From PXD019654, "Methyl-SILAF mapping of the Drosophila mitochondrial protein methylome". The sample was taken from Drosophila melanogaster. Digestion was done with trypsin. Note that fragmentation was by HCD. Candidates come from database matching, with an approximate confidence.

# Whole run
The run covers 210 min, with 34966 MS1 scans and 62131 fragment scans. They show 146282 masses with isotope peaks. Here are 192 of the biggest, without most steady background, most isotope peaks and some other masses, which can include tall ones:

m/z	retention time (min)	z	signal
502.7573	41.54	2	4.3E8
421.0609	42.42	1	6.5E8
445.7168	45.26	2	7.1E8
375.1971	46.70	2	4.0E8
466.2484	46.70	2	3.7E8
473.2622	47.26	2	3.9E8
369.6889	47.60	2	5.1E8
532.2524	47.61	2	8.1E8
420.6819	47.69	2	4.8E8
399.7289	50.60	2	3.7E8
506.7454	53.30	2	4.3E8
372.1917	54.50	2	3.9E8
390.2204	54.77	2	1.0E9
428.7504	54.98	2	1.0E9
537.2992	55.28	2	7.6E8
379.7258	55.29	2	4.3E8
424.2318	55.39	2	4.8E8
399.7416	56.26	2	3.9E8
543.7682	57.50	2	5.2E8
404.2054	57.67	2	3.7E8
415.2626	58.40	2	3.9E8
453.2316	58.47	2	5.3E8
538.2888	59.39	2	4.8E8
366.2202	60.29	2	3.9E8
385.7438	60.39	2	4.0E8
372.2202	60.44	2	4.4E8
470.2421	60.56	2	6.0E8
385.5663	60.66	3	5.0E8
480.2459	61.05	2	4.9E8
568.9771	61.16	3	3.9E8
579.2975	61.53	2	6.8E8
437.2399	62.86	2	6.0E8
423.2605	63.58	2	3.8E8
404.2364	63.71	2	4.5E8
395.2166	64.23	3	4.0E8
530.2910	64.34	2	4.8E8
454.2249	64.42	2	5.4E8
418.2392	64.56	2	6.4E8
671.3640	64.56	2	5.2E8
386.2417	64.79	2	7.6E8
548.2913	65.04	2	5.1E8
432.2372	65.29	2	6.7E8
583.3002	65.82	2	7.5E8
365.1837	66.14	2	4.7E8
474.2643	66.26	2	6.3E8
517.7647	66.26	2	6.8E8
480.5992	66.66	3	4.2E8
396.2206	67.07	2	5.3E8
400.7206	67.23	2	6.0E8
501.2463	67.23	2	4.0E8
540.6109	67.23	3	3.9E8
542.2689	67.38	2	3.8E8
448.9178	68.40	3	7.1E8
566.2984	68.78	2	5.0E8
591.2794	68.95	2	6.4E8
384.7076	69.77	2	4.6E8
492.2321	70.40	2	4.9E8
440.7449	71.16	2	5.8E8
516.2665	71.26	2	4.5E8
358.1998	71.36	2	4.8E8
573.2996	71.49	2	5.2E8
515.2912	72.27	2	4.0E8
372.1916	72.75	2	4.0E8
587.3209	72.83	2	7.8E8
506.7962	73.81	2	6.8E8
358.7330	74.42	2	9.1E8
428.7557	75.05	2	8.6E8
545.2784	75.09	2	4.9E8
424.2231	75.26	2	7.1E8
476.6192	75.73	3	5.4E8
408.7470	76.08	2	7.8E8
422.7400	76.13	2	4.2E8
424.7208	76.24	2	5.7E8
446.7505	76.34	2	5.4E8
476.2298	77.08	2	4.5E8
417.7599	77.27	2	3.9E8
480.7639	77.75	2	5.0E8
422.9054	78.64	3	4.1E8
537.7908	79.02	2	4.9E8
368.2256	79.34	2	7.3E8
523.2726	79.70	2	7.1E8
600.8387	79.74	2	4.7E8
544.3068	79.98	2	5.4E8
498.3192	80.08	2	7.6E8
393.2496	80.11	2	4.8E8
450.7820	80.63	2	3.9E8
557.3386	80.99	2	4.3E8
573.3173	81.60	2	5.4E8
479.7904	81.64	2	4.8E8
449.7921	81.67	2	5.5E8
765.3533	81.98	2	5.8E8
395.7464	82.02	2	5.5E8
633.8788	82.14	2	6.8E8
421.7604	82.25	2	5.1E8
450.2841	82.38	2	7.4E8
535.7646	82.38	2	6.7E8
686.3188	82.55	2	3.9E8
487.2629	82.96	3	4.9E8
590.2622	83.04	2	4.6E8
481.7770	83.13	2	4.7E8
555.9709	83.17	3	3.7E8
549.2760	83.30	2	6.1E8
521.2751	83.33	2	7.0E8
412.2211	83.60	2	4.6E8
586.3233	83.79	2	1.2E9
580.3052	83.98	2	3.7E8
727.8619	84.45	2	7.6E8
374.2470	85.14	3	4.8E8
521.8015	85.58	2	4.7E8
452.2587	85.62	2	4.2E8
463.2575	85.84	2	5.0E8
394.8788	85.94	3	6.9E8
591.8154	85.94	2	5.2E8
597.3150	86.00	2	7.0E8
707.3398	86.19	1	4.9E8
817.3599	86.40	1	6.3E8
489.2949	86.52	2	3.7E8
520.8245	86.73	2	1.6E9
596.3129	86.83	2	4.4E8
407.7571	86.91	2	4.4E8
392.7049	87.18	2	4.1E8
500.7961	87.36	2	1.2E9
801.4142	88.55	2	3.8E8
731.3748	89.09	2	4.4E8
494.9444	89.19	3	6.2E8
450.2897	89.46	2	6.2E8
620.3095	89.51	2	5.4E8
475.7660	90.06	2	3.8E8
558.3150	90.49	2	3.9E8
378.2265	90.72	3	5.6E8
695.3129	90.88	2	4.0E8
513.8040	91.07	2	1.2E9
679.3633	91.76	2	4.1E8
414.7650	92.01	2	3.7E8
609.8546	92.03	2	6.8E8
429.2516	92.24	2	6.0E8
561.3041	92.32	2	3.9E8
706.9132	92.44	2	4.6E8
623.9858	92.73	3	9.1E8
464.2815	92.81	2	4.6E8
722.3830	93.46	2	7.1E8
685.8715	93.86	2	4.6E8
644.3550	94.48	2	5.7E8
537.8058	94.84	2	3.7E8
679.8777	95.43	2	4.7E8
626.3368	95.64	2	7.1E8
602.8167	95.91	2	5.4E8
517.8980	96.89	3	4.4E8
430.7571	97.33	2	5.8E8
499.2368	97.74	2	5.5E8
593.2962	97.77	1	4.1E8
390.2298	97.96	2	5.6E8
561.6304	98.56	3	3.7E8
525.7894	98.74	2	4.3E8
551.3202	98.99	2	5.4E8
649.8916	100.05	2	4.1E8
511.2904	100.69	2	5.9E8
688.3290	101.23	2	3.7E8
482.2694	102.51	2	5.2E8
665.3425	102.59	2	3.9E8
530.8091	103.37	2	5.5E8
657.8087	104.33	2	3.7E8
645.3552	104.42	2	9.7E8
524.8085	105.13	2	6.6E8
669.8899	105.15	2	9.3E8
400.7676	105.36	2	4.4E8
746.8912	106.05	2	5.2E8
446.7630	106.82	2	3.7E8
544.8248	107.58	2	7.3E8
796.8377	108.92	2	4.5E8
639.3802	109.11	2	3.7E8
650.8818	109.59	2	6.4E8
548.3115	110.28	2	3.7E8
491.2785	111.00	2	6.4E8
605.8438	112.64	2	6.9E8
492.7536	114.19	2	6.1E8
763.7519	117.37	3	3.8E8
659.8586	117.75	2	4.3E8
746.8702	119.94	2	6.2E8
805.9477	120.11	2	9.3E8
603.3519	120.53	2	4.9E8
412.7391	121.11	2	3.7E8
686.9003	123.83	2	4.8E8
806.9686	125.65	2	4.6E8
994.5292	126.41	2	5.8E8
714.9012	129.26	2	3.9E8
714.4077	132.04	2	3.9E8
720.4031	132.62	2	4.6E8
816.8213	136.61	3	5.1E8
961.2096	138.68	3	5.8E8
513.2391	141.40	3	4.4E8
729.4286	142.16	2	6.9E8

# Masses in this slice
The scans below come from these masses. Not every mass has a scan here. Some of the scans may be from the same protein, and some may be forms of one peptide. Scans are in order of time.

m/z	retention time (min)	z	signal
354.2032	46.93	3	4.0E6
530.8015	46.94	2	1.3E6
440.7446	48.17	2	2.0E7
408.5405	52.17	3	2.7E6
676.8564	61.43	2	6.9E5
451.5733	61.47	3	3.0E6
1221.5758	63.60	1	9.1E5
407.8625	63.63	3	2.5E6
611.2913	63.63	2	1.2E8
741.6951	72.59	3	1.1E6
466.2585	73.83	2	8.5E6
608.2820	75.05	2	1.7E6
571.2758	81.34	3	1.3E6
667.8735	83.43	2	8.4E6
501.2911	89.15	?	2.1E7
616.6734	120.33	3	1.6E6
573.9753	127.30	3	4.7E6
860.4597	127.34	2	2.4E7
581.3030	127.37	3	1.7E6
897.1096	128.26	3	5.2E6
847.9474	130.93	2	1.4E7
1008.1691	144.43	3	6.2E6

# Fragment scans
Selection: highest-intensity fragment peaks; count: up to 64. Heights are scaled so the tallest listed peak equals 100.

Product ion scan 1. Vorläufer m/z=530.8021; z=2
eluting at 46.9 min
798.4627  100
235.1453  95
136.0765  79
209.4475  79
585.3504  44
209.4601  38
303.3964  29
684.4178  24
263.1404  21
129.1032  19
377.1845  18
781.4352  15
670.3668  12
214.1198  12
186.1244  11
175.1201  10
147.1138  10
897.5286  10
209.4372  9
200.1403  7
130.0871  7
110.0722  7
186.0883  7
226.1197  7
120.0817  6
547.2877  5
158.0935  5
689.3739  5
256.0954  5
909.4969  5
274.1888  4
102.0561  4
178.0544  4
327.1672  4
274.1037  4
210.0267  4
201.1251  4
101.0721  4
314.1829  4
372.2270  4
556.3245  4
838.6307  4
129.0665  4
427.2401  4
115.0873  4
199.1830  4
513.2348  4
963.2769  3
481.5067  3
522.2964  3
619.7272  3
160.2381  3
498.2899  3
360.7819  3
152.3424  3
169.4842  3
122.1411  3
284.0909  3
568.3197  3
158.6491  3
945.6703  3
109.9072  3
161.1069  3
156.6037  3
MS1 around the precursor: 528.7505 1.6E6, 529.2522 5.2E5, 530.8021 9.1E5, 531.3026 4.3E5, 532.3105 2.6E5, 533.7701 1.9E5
Assignments: [(101.07, "immonium Q"), (129.10, "y(1)-H2O"), (130.09, "y(1)-NH3"), (136.08, "immonium Y"), (147.11, "y(1)"), (186.12, "internal VN-CO"), (214.12, "internal VN"), (226.12, "internal PQ"), (235.15, "a(2)"), (263.14, "b(2)"), (372.23, "y(3)"), (377.18, "b(3)"), (568.32, "y(5)-NH3"), (585.35, "y(5)"), (684.42, "y(6)"), (689.37, "b(6)"), (781.44, "y(7)-NH3"), (798.46, "y(7)"), (897.53, "y(8)")]
First choice: YVNVGRPQK - confident, 99%
From: IP11207p (TwdlX, Q8IR11)

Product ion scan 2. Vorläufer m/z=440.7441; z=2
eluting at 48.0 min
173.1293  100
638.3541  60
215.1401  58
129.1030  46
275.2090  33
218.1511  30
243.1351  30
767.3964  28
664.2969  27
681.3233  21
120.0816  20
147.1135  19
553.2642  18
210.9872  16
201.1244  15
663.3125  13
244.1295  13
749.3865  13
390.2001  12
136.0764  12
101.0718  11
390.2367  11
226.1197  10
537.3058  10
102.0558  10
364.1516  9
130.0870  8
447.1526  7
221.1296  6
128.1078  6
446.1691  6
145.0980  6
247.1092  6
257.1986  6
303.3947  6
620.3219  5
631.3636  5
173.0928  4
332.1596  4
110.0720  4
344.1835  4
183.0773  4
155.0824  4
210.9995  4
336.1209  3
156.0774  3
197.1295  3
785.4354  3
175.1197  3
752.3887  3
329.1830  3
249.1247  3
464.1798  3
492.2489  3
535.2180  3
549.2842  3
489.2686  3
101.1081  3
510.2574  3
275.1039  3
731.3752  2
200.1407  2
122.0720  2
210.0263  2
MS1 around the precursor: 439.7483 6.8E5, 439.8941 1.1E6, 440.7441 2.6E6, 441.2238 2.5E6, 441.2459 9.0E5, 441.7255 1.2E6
Assignments: [(101.11, "immonium K"), (102.06, "immonium E"), (120.08, "immonium F"), (129.10, "y(1)-H2O"), (130.09, "y(1)-NH3"), (147.11, "y(1)"), (215.14, "a(2)"), (243.14, "b(2)"), (257.20, "y(2)-H2O"), (275.21, "y(2)"), (344.18, "b(3)"), (364.15, "internal TFD"), (390.24, "y(3)"), (492.25, "internal TFDK"), (537.31, "y(4)"), (638.35, "y(5)"), (749.39, "y(6)-H2O"), (767.40, "y(6)")]
First choice: LETFDKK - confident, 99%
From: glutaryl-CoA dehydrogenase (ETF) (152078_at, Q9VMC6)

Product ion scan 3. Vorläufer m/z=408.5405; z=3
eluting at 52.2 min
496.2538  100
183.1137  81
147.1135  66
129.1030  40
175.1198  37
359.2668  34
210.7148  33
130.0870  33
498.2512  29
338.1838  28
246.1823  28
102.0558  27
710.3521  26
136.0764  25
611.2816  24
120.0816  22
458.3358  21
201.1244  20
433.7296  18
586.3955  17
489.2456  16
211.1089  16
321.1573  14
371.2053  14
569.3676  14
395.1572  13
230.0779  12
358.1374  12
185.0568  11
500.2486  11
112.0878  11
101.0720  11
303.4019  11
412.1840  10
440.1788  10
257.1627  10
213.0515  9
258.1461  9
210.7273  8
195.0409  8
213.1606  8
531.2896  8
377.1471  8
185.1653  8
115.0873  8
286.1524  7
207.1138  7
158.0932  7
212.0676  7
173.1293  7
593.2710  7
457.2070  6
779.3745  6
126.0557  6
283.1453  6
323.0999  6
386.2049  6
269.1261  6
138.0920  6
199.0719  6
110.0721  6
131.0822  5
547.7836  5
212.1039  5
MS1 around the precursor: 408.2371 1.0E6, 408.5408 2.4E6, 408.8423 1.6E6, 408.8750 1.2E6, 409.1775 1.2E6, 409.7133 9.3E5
Assignments: [(102.06, "a(1)"), (112.09, "immonium R-NH3"), (136.08, "immonium Y"), (158.09, "y(1)-NH3"), (175.12, "y(1)"), (201.12, "a(2)"), (211.11, "b(2)-H2O"), (321.16, "y(2)-NH3"), (338.18, "y(2)"), (371.21, "internal RVD"), (433.73, "y(7)^2"), (489.25, "y(8)-H2O^2"), (496.25, "y(4)"), (498.25, "y(8)^2"), (500.25, "internal ERVD"), (547.78, "y(9)^2"), (593.27, "y(5)-H2O"), (611.28, "y(5)"), (710.35, "y(6)")]
First choice: EVERVDSAYR - confident, 99%
From: glutaryl-CoA dehydrogenase (ETF) (152078_at, Q9VMC6)
Probably mixed in: DNQVLVK [z=2] - y(1) 147.11, b(2) 230.08, y(2) 246.18, b(3) 358.14, y(3) 359.27, b(4) 457.21, y(4) 458.34, y(5) 586.40

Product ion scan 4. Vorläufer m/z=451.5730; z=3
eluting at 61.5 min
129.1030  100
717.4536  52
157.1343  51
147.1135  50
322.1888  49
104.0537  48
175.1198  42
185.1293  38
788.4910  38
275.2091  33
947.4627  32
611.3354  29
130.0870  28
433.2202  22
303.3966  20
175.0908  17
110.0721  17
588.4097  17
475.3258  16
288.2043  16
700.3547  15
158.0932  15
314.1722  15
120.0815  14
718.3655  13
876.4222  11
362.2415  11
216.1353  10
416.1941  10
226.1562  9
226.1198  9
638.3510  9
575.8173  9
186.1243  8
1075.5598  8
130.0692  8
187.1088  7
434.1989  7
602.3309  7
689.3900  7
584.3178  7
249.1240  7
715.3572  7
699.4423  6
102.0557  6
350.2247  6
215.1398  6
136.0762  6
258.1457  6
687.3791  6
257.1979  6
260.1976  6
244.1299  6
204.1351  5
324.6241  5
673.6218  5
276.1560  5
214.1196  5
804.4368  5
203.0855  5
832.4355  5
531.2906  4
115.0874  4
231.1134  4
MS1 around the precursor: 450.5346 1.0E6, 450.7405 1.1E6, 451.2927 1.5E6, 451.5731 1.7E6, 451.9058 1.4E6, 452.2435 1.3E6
Against scan 2, the neutral mass is about 472.22 Da heavier. Recurring here: scan 2's y(1), y(2) and y(5). Shifted by that mass: that scan's b(2) to 715.36 (b(6) here).
Assignments: [(102.06, "immonium E"), (104.05, "immonium M"), (120.08, "immonium F"), (129.10, "y(1)-H2O"), (130.09, "y(1)-NH3"), (147.11, "y(1)"), (175.09, "a(2)"), (187.11, "y(3)-NH3^2"), (203.09, "b(2)"), (257.20, "y(2)-H2O"), (275.21, "y(2)"), (575.82, "y(9)^2"), (602.33, "y(10)-H2O^2"), (611.34, "y(10)^2"), (638.35, "y(5)"), (715.36, "b(6)")]
First choice: MANRLETFDKK - confident, 99%
From: glutaryl-CoA dehydrogenase (ETF) (152078_at, Q9VMC6)
Probably mixed in: LAEILSKK [z=2] - b(2) 185.13, b(3) 314.17, y(3) 362.24, y(4) 475.33, y(5) 588.41, y(6) 717.45, y(7) 788.49

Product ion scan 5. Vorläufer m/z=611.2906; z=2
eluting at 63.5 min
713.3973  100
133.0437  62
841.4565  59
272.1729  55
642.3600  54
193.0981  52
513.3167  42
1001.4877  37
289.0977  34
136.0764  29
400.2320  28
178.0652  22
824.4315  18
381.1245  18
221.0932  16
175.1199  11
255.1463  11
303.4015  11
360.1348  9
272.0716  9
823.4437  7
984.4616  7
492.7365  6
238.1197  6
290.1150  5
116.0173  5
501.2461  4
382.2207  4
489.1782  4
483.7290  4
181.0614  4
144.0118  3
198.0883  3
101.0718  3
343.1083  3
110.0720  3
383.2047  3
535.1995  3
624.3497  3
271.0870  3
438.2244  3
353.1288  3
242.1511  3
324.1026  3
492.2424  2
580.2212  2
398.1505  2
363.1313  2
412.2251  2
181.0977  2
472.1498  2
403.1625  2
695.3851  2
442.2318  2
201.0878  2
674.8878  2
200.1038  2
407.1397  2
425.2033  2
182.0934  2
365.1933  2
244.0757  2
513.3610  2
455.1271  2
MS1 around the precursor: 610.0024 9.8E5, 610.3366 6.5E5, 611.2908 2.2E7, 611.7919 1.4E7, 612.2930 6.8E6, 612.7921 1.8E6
Assignments: [(101.07, "immonium Q"), (133.04, "immonium C(cam)"), (136.08, "immonium Y"), (175.12, "y(1)"), (193.10, "a(2)"), (200.10, "internal QA"), (201.09, "internal AE"), (221.09, "b(2)"), (242.15, "internal LQ"), (255.15, "y(2)-NH3"), (272.17, "y(2)"), (289.10, "internal C[Carbamidomethyl]Q"), (324.10, "internal YC[Carbamidomethyl]"), (353.13, "a(3)"), (360.13, "internal C[Carbamidomethyl]QA"), (381.12, "b(3)"), (382.22, "y(3)-H2O"), (383.20, "y(3)-NH3"), (400.23, "y(3)"), (412.23, "y(7)-H2O^2"), (442.23, "internal QAEL"), (489.18, "internal C[Carbamidomethyl]QAE"), (492.24, "y(8)-H2O^2"), (492.74, "y(8)-NH3^2"), (501.25, "y(8)^2"), (513.32, "y(4)"), (580.22, "b(5)"), (624.35, "y(5)-H2O"), (642.36, "y(5)"), (695.39, "y(6)-H2O"), (713.40, "y(6)"), (823.44, "y(7)-H2O"), (824.43, "y(7)-NH3"), (841.46, "y(7)"), (984.46, "y(8)-NH3"), (1001.49, "y(8)")]
First choice: GYC[Carbamidomethyl]QAELQPR - confident, 99%
From: glutaryl-CoA dehydrogenase (ETF) (152078_at, Q9VMC6)

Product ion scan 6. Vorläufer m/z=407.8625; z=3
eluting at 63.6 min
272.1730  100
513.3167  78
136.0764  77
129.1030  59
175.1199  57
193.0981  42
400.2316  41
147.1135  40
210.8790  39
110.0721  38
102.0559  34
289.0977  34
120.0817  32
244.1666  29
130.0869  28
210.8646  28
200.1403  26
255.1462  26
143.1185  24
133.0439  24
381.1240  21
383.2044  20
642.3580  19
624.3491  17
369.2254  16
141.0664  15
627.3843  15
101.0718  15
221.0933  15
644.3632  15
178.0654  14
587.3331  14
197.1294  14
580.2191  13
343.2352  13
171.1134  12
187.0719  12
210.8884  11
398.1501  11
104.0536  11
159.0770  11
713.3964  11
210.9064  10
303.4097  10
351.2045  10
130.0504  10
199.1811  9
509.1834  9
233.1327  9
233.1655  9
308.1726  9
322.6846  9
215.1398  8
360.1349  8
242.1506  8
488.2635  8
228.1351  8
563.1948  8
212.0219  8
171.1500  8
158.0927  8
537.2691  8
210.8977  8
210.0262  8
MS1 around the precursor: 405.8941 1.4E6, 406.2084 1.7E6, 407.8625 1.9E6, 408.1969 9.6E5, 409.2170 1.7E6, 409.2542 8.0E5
Same neutral mass as scan 5, in a different charge state and at about the same time. Shared peaks include scan 5's b(3), b(5), y(1), y(2), y(3), y(4), y(5) and y(6).
Assignments: [(101.07, "immonium Q"), (102.06, "immonium E"), (133.04, "immonium C(cam)"), (136.08, "immonium Y"), (158.09, "y(1)-NH3"), (175.12, "y(1)"), (193.10, "a(2)"), (221.09, "b(2)"), (242.15, "internal LQ"), (255.15, "y(2)-NH3"), (272.17, "y(2)"), (289.10, "internal C[Carbamidomethyl]Q"), (360.13, "internal C[Carbamidomethyl]QA"), (381.12, "b(3)"), (383.20, "y(3)-NH3"), (400.23, "y(3)"), (509.18, "b(4)"), (513.32, "y(4)"), (563.19, "b(5)-NH3"), (580.22, "b(5)"), (624.35, "y(5)-H2O"), (642.36, "y(5)"), (713.40, "y(6)")]
First choice: GYC[Carbamidomethyl]QAELQPR - confident, 99%
From: glutaryl-CoA dehydrogenase (ETF) (152078_at, Q9VMC6)

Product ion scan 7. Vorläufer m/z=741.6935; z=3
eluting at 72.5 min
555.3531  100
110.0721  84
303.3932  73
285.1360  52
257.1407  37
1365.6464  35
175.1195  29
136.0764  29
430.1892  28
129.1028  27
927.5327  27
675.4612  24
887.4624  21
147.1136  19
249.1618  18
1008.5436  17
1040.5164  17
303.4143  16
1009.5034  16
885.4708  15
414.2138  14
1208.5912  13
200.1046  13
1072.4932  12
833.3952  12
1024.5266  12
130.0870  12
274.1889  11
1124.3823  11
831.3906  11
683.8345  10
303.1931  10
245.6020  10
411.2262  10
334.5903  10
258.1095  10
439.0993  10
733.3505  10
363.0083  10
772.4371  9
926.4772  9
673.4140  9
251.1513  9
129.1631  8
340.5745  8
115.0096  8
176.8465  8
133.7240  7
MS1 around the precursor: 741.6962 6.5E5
Assignments: [(110.07, "immonium H"), (136.08, "immonium Y"), (175.12, "y(1)"), (257.14, "a(2)"), (274.19, "y(2)"), (285.14, "b(2)"), (414.21, "internal YIH"), (430.19, "b(3)-H2O"), (772.44, "y(6)"), (887.46, "y(7)"), (1024.53, "y(8)"), (1365.65, "y(11)")]
First choice: HFYIHSAPEDHDEQQIVR as its M+2 isotope - fairly confident, 90%
From: IP11207p (TwdlX, Q8IR11)

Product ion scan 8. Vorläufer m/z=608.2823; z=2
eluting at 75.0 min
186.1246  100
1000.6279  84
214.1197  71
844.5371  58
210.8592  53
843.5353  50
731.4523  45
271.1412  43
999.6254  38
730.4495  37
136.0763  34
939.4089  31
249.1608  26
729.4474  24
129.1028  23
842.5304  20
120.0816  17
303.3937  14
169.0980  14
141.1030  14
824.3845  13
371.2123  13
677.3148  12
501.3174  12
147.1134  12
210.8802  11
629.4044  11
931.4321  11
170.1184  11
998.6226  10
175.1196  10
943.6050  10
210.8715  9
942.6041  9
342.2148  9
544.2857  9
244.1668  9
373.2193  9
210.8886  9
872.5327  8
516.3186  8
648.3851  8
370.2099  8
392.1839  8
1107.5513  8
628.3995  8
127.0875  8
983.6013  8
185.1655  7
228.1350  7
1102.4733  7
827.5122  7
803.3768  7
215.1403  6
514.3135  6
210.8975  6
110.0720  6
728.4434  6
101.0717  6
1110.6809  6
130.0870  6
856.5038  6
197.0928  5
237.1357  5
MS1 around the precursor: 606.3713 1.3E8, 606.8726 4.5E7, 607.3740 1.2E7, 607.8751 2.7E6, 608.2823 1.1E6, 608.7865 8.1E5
Assignments: [(101.07, "immonium Q"), (120.08, "immonium F"), (129.10, "y(1)-H2O"), (130.09, "y(1)-NH3"), (136.08, "immonium Y"), (147.11, "y(1)"), (249.16, "a(2)"), (392.18, "b(3)"), (677.31, "y(6)"), (824.38, "y(7)"), (939.41, "y(8)"), (1102.47, "y(9)")]
First choice: IYDFGSEEQK - fairly confident, 85%
From: glutaryl-CoA dehydrogenase (ETF) (152078_at, Q9VMC6)

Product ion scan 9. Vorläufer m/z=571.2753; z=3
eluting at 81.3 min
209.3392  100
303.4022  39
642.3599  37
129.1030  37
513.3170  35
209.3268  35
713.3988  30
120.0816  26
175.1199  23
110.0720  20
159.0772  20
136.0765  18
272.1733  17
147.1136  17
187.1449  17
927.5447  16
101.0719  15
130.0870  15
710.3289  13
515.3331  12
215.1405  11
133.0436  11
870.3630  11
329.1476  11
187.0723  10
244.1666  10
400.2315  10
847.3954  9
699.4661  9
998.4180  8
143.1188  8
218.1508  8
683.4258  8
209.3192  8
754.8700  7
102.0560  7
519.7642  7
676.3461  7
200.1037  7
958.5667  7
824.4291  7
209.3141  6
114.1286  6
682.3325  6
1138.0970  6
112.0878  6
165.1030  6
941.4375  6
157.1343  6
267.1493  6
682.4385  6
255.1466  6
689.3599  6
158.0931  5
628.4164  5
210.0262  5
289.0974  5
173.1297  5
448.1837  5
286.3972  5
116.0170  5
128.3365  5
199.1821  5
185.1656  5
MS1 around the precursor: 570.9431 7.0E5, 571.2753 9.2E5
Assignments: [(101.07, "immonium Q"), (102.06, "immonium E"), (112.09, "immonium R-NH3"), (120.08, "immonium F"), (133.04, "immonium C(cam)"), (136.08, "immonium Y"), (158.09, "y(1)-NH3"), (159.08, "a(2)"), (175.12, "y(1)"), (187.07, "b(2)"), (255.15, "y(2)-NH3"), (272.17, "y(2)"), (329.15, "internal QAE"), (400.23, "y(3)"), (513.32, "y(4)"), (642.36, "y(5)"), (682.33, "a(6)"), (710.33, "b(6)"), (713.40, "y(6)"), (824.43, "y(7)-NH3"), (870.36, "b(7)"), (998.42, "b(8)")]
First choice: DAFRGYC[Carbamidomethyl]QAELQPR as its M+1 isotope - confident, 99%
From: glutaryl-CoA dehydrogenase (ETF) (152078_at, Q9VMC6)

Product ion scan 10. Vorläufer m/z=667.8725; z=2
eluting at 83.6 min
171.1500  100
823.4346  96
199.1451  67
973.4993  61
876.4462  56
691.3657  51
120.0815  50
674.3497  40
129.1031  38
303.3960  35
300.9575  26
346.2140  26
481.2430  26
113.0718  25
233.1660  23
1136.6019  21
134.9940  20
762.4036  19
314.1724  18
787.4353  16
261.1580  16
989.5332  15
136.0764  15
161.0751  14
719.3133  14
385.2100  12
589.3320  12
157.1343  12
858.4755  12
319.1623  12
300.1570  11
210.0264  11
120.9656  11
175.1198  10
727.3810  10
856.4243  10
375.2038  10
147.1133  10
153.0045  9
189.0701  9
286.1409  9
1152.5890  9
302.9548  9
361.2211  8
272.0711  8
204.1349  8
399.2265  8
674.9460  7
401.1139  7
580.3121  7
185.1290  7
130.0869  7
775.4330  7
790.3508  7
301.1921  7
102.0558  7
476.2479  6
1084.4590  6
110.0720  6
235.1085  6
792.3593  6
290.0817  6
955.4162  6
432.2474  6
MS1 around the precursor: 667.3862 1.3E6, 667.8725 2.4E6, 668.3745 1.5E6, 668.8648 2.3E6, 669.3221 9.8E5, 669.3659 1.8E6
Assignments: [(120.08, "immonium F"), (129.10, "y(1)-H2O"), (130.09, "y(1)-NH3"), (147.11, "y(1)"), (171.15, "a(2)"), (199.15, "b(2)"), (286.14, "internal PTS"), (346.21, "b(3)"), (375.20, "internal FIN"), (691.37, "y(7)"), (762.40, "y(8)"), (876.45, "y(9)"), (989.53, "y(10)"), (1136.60, "y(11)")]
First choice: VVFINAPTSTASK - confident, 99%
From: IP11207p (TwdlX, Q8IR11)

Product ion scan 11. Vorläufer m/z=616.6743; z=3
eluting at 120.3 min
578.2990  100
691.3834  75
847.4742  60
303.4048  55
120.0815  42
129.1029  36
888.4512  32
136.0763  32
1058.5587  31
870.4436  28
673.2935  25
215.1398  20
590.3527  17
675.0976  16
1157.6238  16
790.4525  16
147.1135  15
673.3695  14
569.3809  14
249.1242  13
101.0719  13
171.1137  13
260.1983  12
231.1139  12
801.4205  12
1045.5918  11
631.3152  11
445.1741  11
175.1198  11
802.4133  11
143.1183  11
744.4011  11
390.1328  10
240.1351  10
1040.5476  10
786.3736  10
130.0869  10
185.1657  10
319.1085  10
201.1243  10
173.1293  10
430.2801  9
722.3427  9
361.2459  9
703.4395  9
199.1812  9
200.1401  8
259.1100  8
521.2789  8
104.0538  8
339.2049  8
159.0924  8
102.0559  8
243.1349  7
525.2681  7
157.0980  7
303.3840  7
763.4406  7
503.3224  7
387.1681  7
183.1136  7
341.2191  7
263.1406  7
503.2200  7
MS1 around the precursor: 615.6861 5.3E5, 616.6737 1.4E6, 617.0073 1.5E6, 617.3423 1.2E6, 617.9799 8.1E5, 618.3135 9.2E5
Assignments: [(102.06, "immonium E"), (104.05, "immonium M"), (129.10, "y(1)-H2O"), (130.09, "y(1)-NH3"), (143.12, "internal IG-CO"), (147.11, "y(1)"), (157.10, "internal GV"), (171.11, "internal IG"), (173.13, "internal SL-CO"), (183.11, "internal SL-H2O"), (201.12, "internal SL"), (215.14, "internal TI"), (243.13, "internal EI"), (260.20, "y(2)"), (319.11, "internal GC[Carbamidomethyl]T"), (361.25, "y(3)"), (390.13, "internal MEE"), (503.22, "internal IMEE"), (521.28, "y(4)"), (578.30, "y(5)"), (631.32, "b(5)"), (673.37, "y(6)-H2O"), (691.38, "y(6)"), (744.40, "b(6)"), (790.45, "y(7)"), (801.42, "b(7)"), (847.47, "y(8)"), (870.44, "b(8)-H2O"), (888.45, "b(8)"), (1040.55, "b(10)-H2O"), (1058.56, "b(10)"), (1157.62, "b(11)")]
First choice: KIMEEIGSLGVLGC[Carbamidomethyl]TIK - confident, 99%
From: glutaryl-CoA dehydrogenase (ETF) (152078_at, Q9VMC6)

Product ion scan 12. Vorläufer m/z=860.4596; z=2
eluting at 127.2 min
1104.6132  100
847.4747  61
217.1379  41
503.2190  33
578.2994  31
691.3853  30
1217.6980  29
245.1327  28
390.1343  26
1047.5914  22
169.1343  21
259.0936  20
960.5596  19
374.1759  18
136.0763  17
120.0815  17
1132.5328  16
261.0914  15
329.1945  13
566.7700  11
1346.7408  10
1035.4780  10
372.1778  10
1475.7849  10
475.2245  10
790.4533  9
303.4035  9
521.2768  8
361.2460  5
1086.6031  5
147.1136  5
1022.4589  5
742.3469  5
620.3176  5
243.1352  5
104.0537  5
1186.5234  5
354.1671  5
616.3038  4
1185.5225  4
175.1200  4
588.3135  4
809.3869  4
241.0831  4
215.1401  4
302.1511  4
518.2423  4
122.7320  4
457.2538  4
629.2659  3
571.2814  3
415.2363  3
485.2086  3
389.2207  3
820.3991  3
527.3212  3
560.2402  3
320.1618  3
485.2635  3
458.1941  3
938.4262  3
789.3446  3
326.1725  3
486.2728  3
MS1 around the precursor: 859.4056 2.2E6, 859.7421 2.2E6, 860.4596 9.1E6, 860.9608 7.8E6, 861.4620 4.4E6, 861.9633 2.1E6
Relative to scan 11, the neutral mass is about 128.10 Da lighter. The peaks in common include that scan's y(1), y(3), y(4), y(5), y(6), y(7) and y(8). Moved by the same mass: scan 11's b(5) to 503.22 (b(4) here), b(6) to 616.30 (b(5) here).
Assignments: [(104.05, "immonium M"), (147.11, "y(1)"), (215.14, "internal TI"), (217.14, "a(2)"), (241.08, "internal EE-H2O"), (243.14, "internal EI"), (245.13, "b(2)"), (259.09, "internal EE"), (261.09, "internal ME"), (354.17, "internal EEI-H2O"), (361.25, "y(3)"), (372.18, "internal EEI"), (374.18, "b(3)"), (390.13, "internal MEE"), (415.24, "y(8)-H2O^2"), (475.22, "a(4)"), (485.21, "b(4)-H2O"), (503.22, "b(4)"), (521.28, "y(4)"), (578.30, "y(5)"), (616.30, "b(5)"), (691.39, "y(6)"), (742.35, "b(7)-H2O"), (790.45, "y(7)"), (847.47, "y(8)"), (960.56, "y(9)"), (1047.59, "y(10)"), (1086.60, "y(11)-H2O"), (1104.61, "y(11)"), (1217.70, "y(12)"), (1346.74, "y(13)"), (1475.78, "y(14)")]
First choice: IMEEIGSLGVLGC[Carbamidomethyl]TIK - confident, 99%
From: glutaryl-CoA dehydrogenase (ETF) (152078_at, Q9VMC6)

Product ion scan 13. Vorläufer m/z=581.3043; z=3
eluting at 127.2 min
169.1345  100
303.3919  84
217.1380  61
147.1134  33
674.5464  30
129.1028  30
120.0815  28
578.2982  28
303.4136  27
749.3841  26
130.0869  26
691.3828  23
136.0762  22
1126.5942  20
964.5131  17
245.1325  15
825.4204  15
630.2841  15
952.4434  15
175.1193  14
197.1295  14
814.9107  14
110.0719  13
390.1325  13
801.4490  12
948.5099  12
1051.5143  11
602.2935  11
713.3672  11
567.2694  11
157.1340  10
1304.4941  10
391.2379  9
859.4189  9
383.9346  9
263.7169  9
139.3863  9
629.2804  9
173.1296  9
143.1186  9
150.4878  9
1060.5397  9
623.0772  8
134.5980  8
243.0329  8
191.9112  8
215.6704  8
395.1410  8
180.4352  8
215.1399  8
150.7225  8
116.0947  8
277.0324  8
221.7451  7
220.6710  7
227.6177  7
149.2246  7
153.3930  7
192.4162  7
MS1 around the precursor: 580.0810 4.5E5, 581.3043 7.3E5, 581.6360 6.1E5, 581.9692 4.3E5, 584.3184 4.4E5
Assignments: [(129.10, "y(1)-H2O"), (130.09, "y(1)-NH3"), (147.11, "y(1)"), (217.14, "a(2)"), (245.13, "b(2)"), (578.30, "y(5)"), (691.38, "y(6)"), (749.38, "y(14)^2"), (814.91, "y(15)^2"), (952.44, "b(9)"), (1051.51, "b(10)")]
First choice: IMEEIGSLGVLGC[Carbamidomethyl]TIK with a sodium ion in place of a proton (+21.982 Da) (unlocalised) - tentative, 40%
From: glutaryl-CoA dehydrogenase (ETF) (152078_at, Q9VMC6), if the peptide is right

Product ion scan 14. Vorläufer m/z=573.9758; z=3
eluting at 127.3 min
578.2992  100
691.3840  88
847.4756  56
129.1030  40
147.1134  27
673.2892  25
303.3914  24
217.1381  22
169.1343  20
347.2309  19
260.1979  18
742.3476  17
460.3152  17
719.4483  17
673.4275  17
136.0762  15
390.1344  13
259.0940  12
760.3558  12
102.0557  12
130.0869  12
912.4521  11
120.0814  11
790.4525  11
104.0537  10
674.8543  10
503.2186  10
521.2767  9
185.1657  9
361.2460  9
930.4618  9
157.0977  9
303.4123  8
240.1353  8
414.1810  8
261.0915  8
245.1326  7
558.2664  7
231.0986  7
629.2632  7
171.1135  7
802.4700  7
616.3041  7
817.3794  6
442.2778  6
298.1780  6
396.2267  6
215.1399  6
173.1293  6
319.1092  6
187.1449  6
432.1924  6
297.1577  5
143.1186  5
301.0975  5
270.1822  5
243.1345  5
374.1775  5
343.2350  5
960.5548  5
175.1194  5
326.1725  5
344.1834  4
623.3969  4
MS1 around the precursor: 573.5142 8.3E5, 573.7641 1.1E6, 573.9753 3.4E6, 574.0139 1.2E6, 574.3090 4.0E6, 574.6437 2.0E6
Same neutral mass as scan 12, in a different charge state and at about the same time. Recurring here: that scan's y(1), y(3), y(4), y(5), y(6), y(7), y(8) and y(9).
Assignments: [(102.06, "immonium E"), (104.05, "immonium M"), (129.10, "y(1)-H2O"), (130.09, "y(1)-NH3"), (143.12, "internal IG-CO"), (147.11, "y(1)"), (157.10, "internal GV"), (171.11, "internal IG"), (187.14, "internal TI-CO"), (215.14, "internal TI"), (217.14, "a(2)"), (231.10, "internal EE-CO"), (243.13, "internal EI"), (245.13, "b(2)"), (259.09, "internal EE"), (260.20, "y(2)"), (261.09, "internal ME"), (270.18, "internal LGV"), (301.10, "internal GC[Carbamidomethyl]T-H2O"), (319.11, "internal GC[Carbamidomethyl]T"), (343.24, "y(3)-H2O"), (361.25, "y(3)"), (374.18, "b(3)"), (390.13, "internal MEE"), (432.19, "internal LGC[Carbamidomethyl]T"), (503.22, "b(4)"), (521.28, "y(4)"), (578.30, "y(5)"), (616.30, "b(5)"), (691.38, "y(6)"), (742.35, "b(7)-H2O"), (760.36, "b(7)"), (790.45, "y(7)"), (847.48, "y(8)"), (912.45, "b(9)-H2O"), (930.46, "b(9)"), (960.55, "y(9)")]
First choice: IMEEIGSLGVLGC[Carbamidomethyl]TIK - confident, 99%
From: glutaryl-CoA dehydrogenase (ETF) (152078_at, Q9VMC6)

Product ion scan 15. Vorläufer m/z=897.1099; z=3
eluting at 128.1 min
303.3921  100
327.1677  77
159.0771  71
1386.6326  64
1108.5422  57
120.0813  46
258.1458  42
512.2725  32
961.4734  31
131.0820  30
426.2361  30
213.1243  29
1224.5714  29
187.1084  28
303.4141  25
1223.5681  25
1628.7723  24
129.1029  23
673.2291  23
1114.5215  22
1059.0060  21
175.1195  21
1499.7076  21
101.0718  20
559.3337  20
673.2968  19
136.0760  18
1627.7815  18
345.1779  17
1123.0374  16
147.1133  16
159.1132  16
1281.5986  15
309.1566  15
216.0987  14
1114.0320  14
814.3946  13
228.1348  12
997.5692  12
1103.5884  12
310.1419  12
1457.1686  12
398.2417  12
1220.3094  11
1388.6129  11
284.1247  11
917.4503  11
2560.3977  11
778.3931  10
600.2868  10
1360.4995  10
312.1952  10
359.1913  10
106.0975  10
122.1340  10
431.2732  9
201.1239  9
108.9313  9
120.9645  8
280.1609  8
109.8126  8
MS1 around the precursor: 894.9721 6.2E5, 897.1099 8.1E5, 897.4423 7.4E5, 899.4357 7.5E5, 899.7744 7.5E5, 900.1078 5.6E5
Assignments: [(101.07, "immonium Q"), (120.08, "immonium F"), (131.08, "a(2)"), (136.08, "immonium Y"), (159.08, "b(2)"), (159.11, "internal VS-CO"), (175.12, "y(1)"), (187.11, "internal VS"), (201.12, "internal SL"), (216.10, "internal QS"), (228.13, "internal VQ"), (258.15, "b(3)"), (327.17, "b(4)-H2O"), (345.18, "b(4)"), (359.19, "internal SSLA"), (426.24, "b(5)-H2O"), (431.27, "y(3)"), (559.33, "y(4)"), (814.39, "y(14)^2"), (961.47, "y(8)"), (1059.01, "y(19)^2"), (1108.54, "y(9)"), (1114.03, "y(20)-H2O^2"), (1114.52, "y(20)-NH3^2"), (1123.04, "y(20)^2"), (1223.57, "y(10)"), (1224.57, "y(10) iso1"), (1386.63, "y(11)"), (1499.71, "y(12)"), (1627.78, "y(14)"), (1628.77, "y(14) iso1")]
First choice: SAVSVQSSLAMGAIYDFGSEEQKQR as its M+1 isotope - confident, 99%
From: glutaryl-CoA dehydrogenase (ETF) (152078_at, Q9VMC6)

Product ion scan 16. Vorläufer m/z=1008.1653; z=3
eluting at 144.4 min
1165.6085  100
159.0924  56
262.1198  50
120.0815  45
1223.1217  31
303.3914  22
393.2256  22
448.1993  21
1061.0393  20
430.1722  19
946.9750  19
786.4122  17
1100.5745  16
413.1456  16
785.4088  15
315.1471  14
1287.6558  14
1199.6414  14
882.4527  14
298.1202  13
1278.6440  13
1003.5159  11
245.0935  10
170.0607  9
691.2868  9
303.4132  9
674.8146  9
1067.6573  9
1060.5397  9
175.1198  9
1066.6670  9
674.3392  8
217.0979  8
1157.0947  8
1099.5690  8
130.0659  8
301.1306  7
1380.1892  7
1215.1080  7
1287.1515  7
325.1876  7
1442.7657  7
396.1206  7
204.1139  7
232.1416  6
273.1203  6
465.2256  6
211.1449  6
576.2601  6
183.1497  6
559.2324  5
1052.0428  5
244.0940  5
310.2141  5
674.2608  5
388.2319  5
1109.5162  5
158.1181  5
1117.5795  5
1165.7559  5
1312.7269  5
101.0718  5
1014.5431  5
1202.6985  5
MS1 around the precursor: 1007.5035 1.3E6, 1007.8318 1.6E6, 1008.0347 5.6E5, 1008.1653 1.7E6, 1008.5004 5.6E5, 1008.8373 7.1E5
Assignments: [(101.07, "immonium Q"), (120.08, "immonium F"), (159.09, "immonium W"), (175.12, "y(1)"), (183.15, "internal PL-CO"), (211.14, "internal PL"), (244.09, "internal QD"), (245.09, "b(2)-NH3"), (262.12, "b(2)"), (301.13, "internal NW"), (315.15, "internal WQ"), (325.19, "internal PLN"), (393.23, "y(3)"), (430.17, "internal WQD"), (448.20, "b(3)"), (559.23, "b(4)-NH3"), (576.26, "b(4)"), (674.26, "b(5)-NH3"), (691.29, "b(5)"), (882.45, "y(15)^2"), (946.98, "y(16)^2"), (1003.52, "y(17)^2"), (1060.54, "y(18)^2"), (1061.04, "y(18)^2 iso1"), (1157.09, "y(20)-NH3^2"), (1165.61, "y(20)^2"), (1223.12, "y(21)^2"), (1278.64, "y(22)-NH3^2"), (1287.15, "y(22)^2"), (1287.66, "y(22)^2 iso1"), (1380.19, "y(23)^2")]
First choice: FNWQDPLNLESQLTEEEVAIRDAFR as its M+2 isotope - fairly confident, 90%
From: glutaryl-CoA dehydrogenase (ETF) (152078_at, Q9VMC6)

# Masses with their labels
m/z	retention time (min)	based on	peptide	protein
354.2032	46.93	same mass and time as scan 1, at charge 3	YVNVGRPQK	TwdlX
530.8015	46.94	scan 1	YVNVGRPQK	TwdlX
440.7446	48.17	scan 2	LETFDKK	glutaryl-CoA dehydrogenase (ETF) (Q9VMC6)
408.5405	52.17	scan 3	EVERVDSAYR	glutaryl-CoA dehydrogenase (ETF) (Q9VMC6)
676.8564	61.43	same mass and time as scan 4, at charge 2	MANRLETFDKK	glutaryl-CoA dehydrogenase (ETF) (Q9VMC6)
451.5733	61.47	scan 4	MANRLETFDKK	glutaryl-CoA dehydrogenase (ETF) (Q9VMC6)
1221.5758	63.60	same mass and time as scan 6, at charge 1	GYC[Carbamidomethyl]QAELQPR	glutaryl-CoA dehydrogenase (ETF) (Q9VMC6)
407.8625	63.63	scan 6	GYC[Carbamidomethyl]QAELQPR	glutaryl-CoA dehydrogenase (ETF) (Q9VMC6)
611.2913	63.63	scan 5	GYC[Carbamidomethyl]QAELQPR	glutaryl-CoA dehydrogenase (ETF) (Q9VMC6)
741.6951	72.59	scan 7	HFYIHSAPEDHDEQQIVR as its M+2 isotope	TwdlX
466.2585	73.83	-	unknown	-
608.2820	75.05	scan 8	IYDFGSEEQK	glutaryl-CoA dehydrogenase (ETF) (Q9VMC6)
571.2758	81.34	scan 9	DAFRGYC[Carbamidomethyl]QAELQPR as its M+1 isotope	glutaryl-CoA dehydrogenase (ETF) (Q9VMC6)
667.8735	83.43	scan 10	VVFINAPTSTASK	TwdlX
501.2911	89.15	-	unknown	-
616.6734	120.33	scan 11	KIMEEIGSLGVLGC[Carbamidomethyl]TIK	glutaryl-CoA dehydrogenase (ETF) (Q9VMC6)
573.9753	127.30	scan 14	IMEEIGSLGVLGC[Carbamidomethyl]TIK	glutaryl-CoA dehydrogenase (ETF) (Q9VMC6)
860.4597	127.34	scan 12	IMEEIGSLGVLGC[Carbamidomethyl]TIK	glutaryl-CoA dehydrogenase (ETF) (Q9VMC6)
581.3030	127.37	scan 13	IMEEIGSLGVLGC[Carbamidomethyl]TIK, carrying a sodium ion in place of a proton (+21.982 Da) at an undetermined site (only a guess)	glutaryl-CoA dehydrogenase (ETF) (Q9VMC6), if the peptide is right
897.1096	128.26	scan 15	SAVSVQSSLAMGAIYDFGSEEQKQR as its M+1 isotope	glutaryl-CoA dehydrogenase (ETF) (Q9VMC6)
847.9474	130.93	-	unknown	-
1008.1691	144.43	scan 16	FNWQDPLNLESQLTEEEVAIRDAFR as its M+2 isotope	glutaryl-CoA dehydrogenase (ETF) (Q9VMC6)

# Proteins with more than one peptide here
- Scans 1, 7 and 10: 3 peptides of IP11207p (TwdlX, Q8IR11). These scans cover residues 150-176 and 180-192 of its 346 residues.
- Scans 2, 3, 4, 5, 6, 8, 9, 11, 12, 14, 15 and 16: 10 peptides of glutaryl-CoA dehydrogenase (ETF) (152078_at, Q9VMC6). These scans cover residues 29-63, 66-92 and 110-144 of its 419 residues. Scan 13 may belong here too.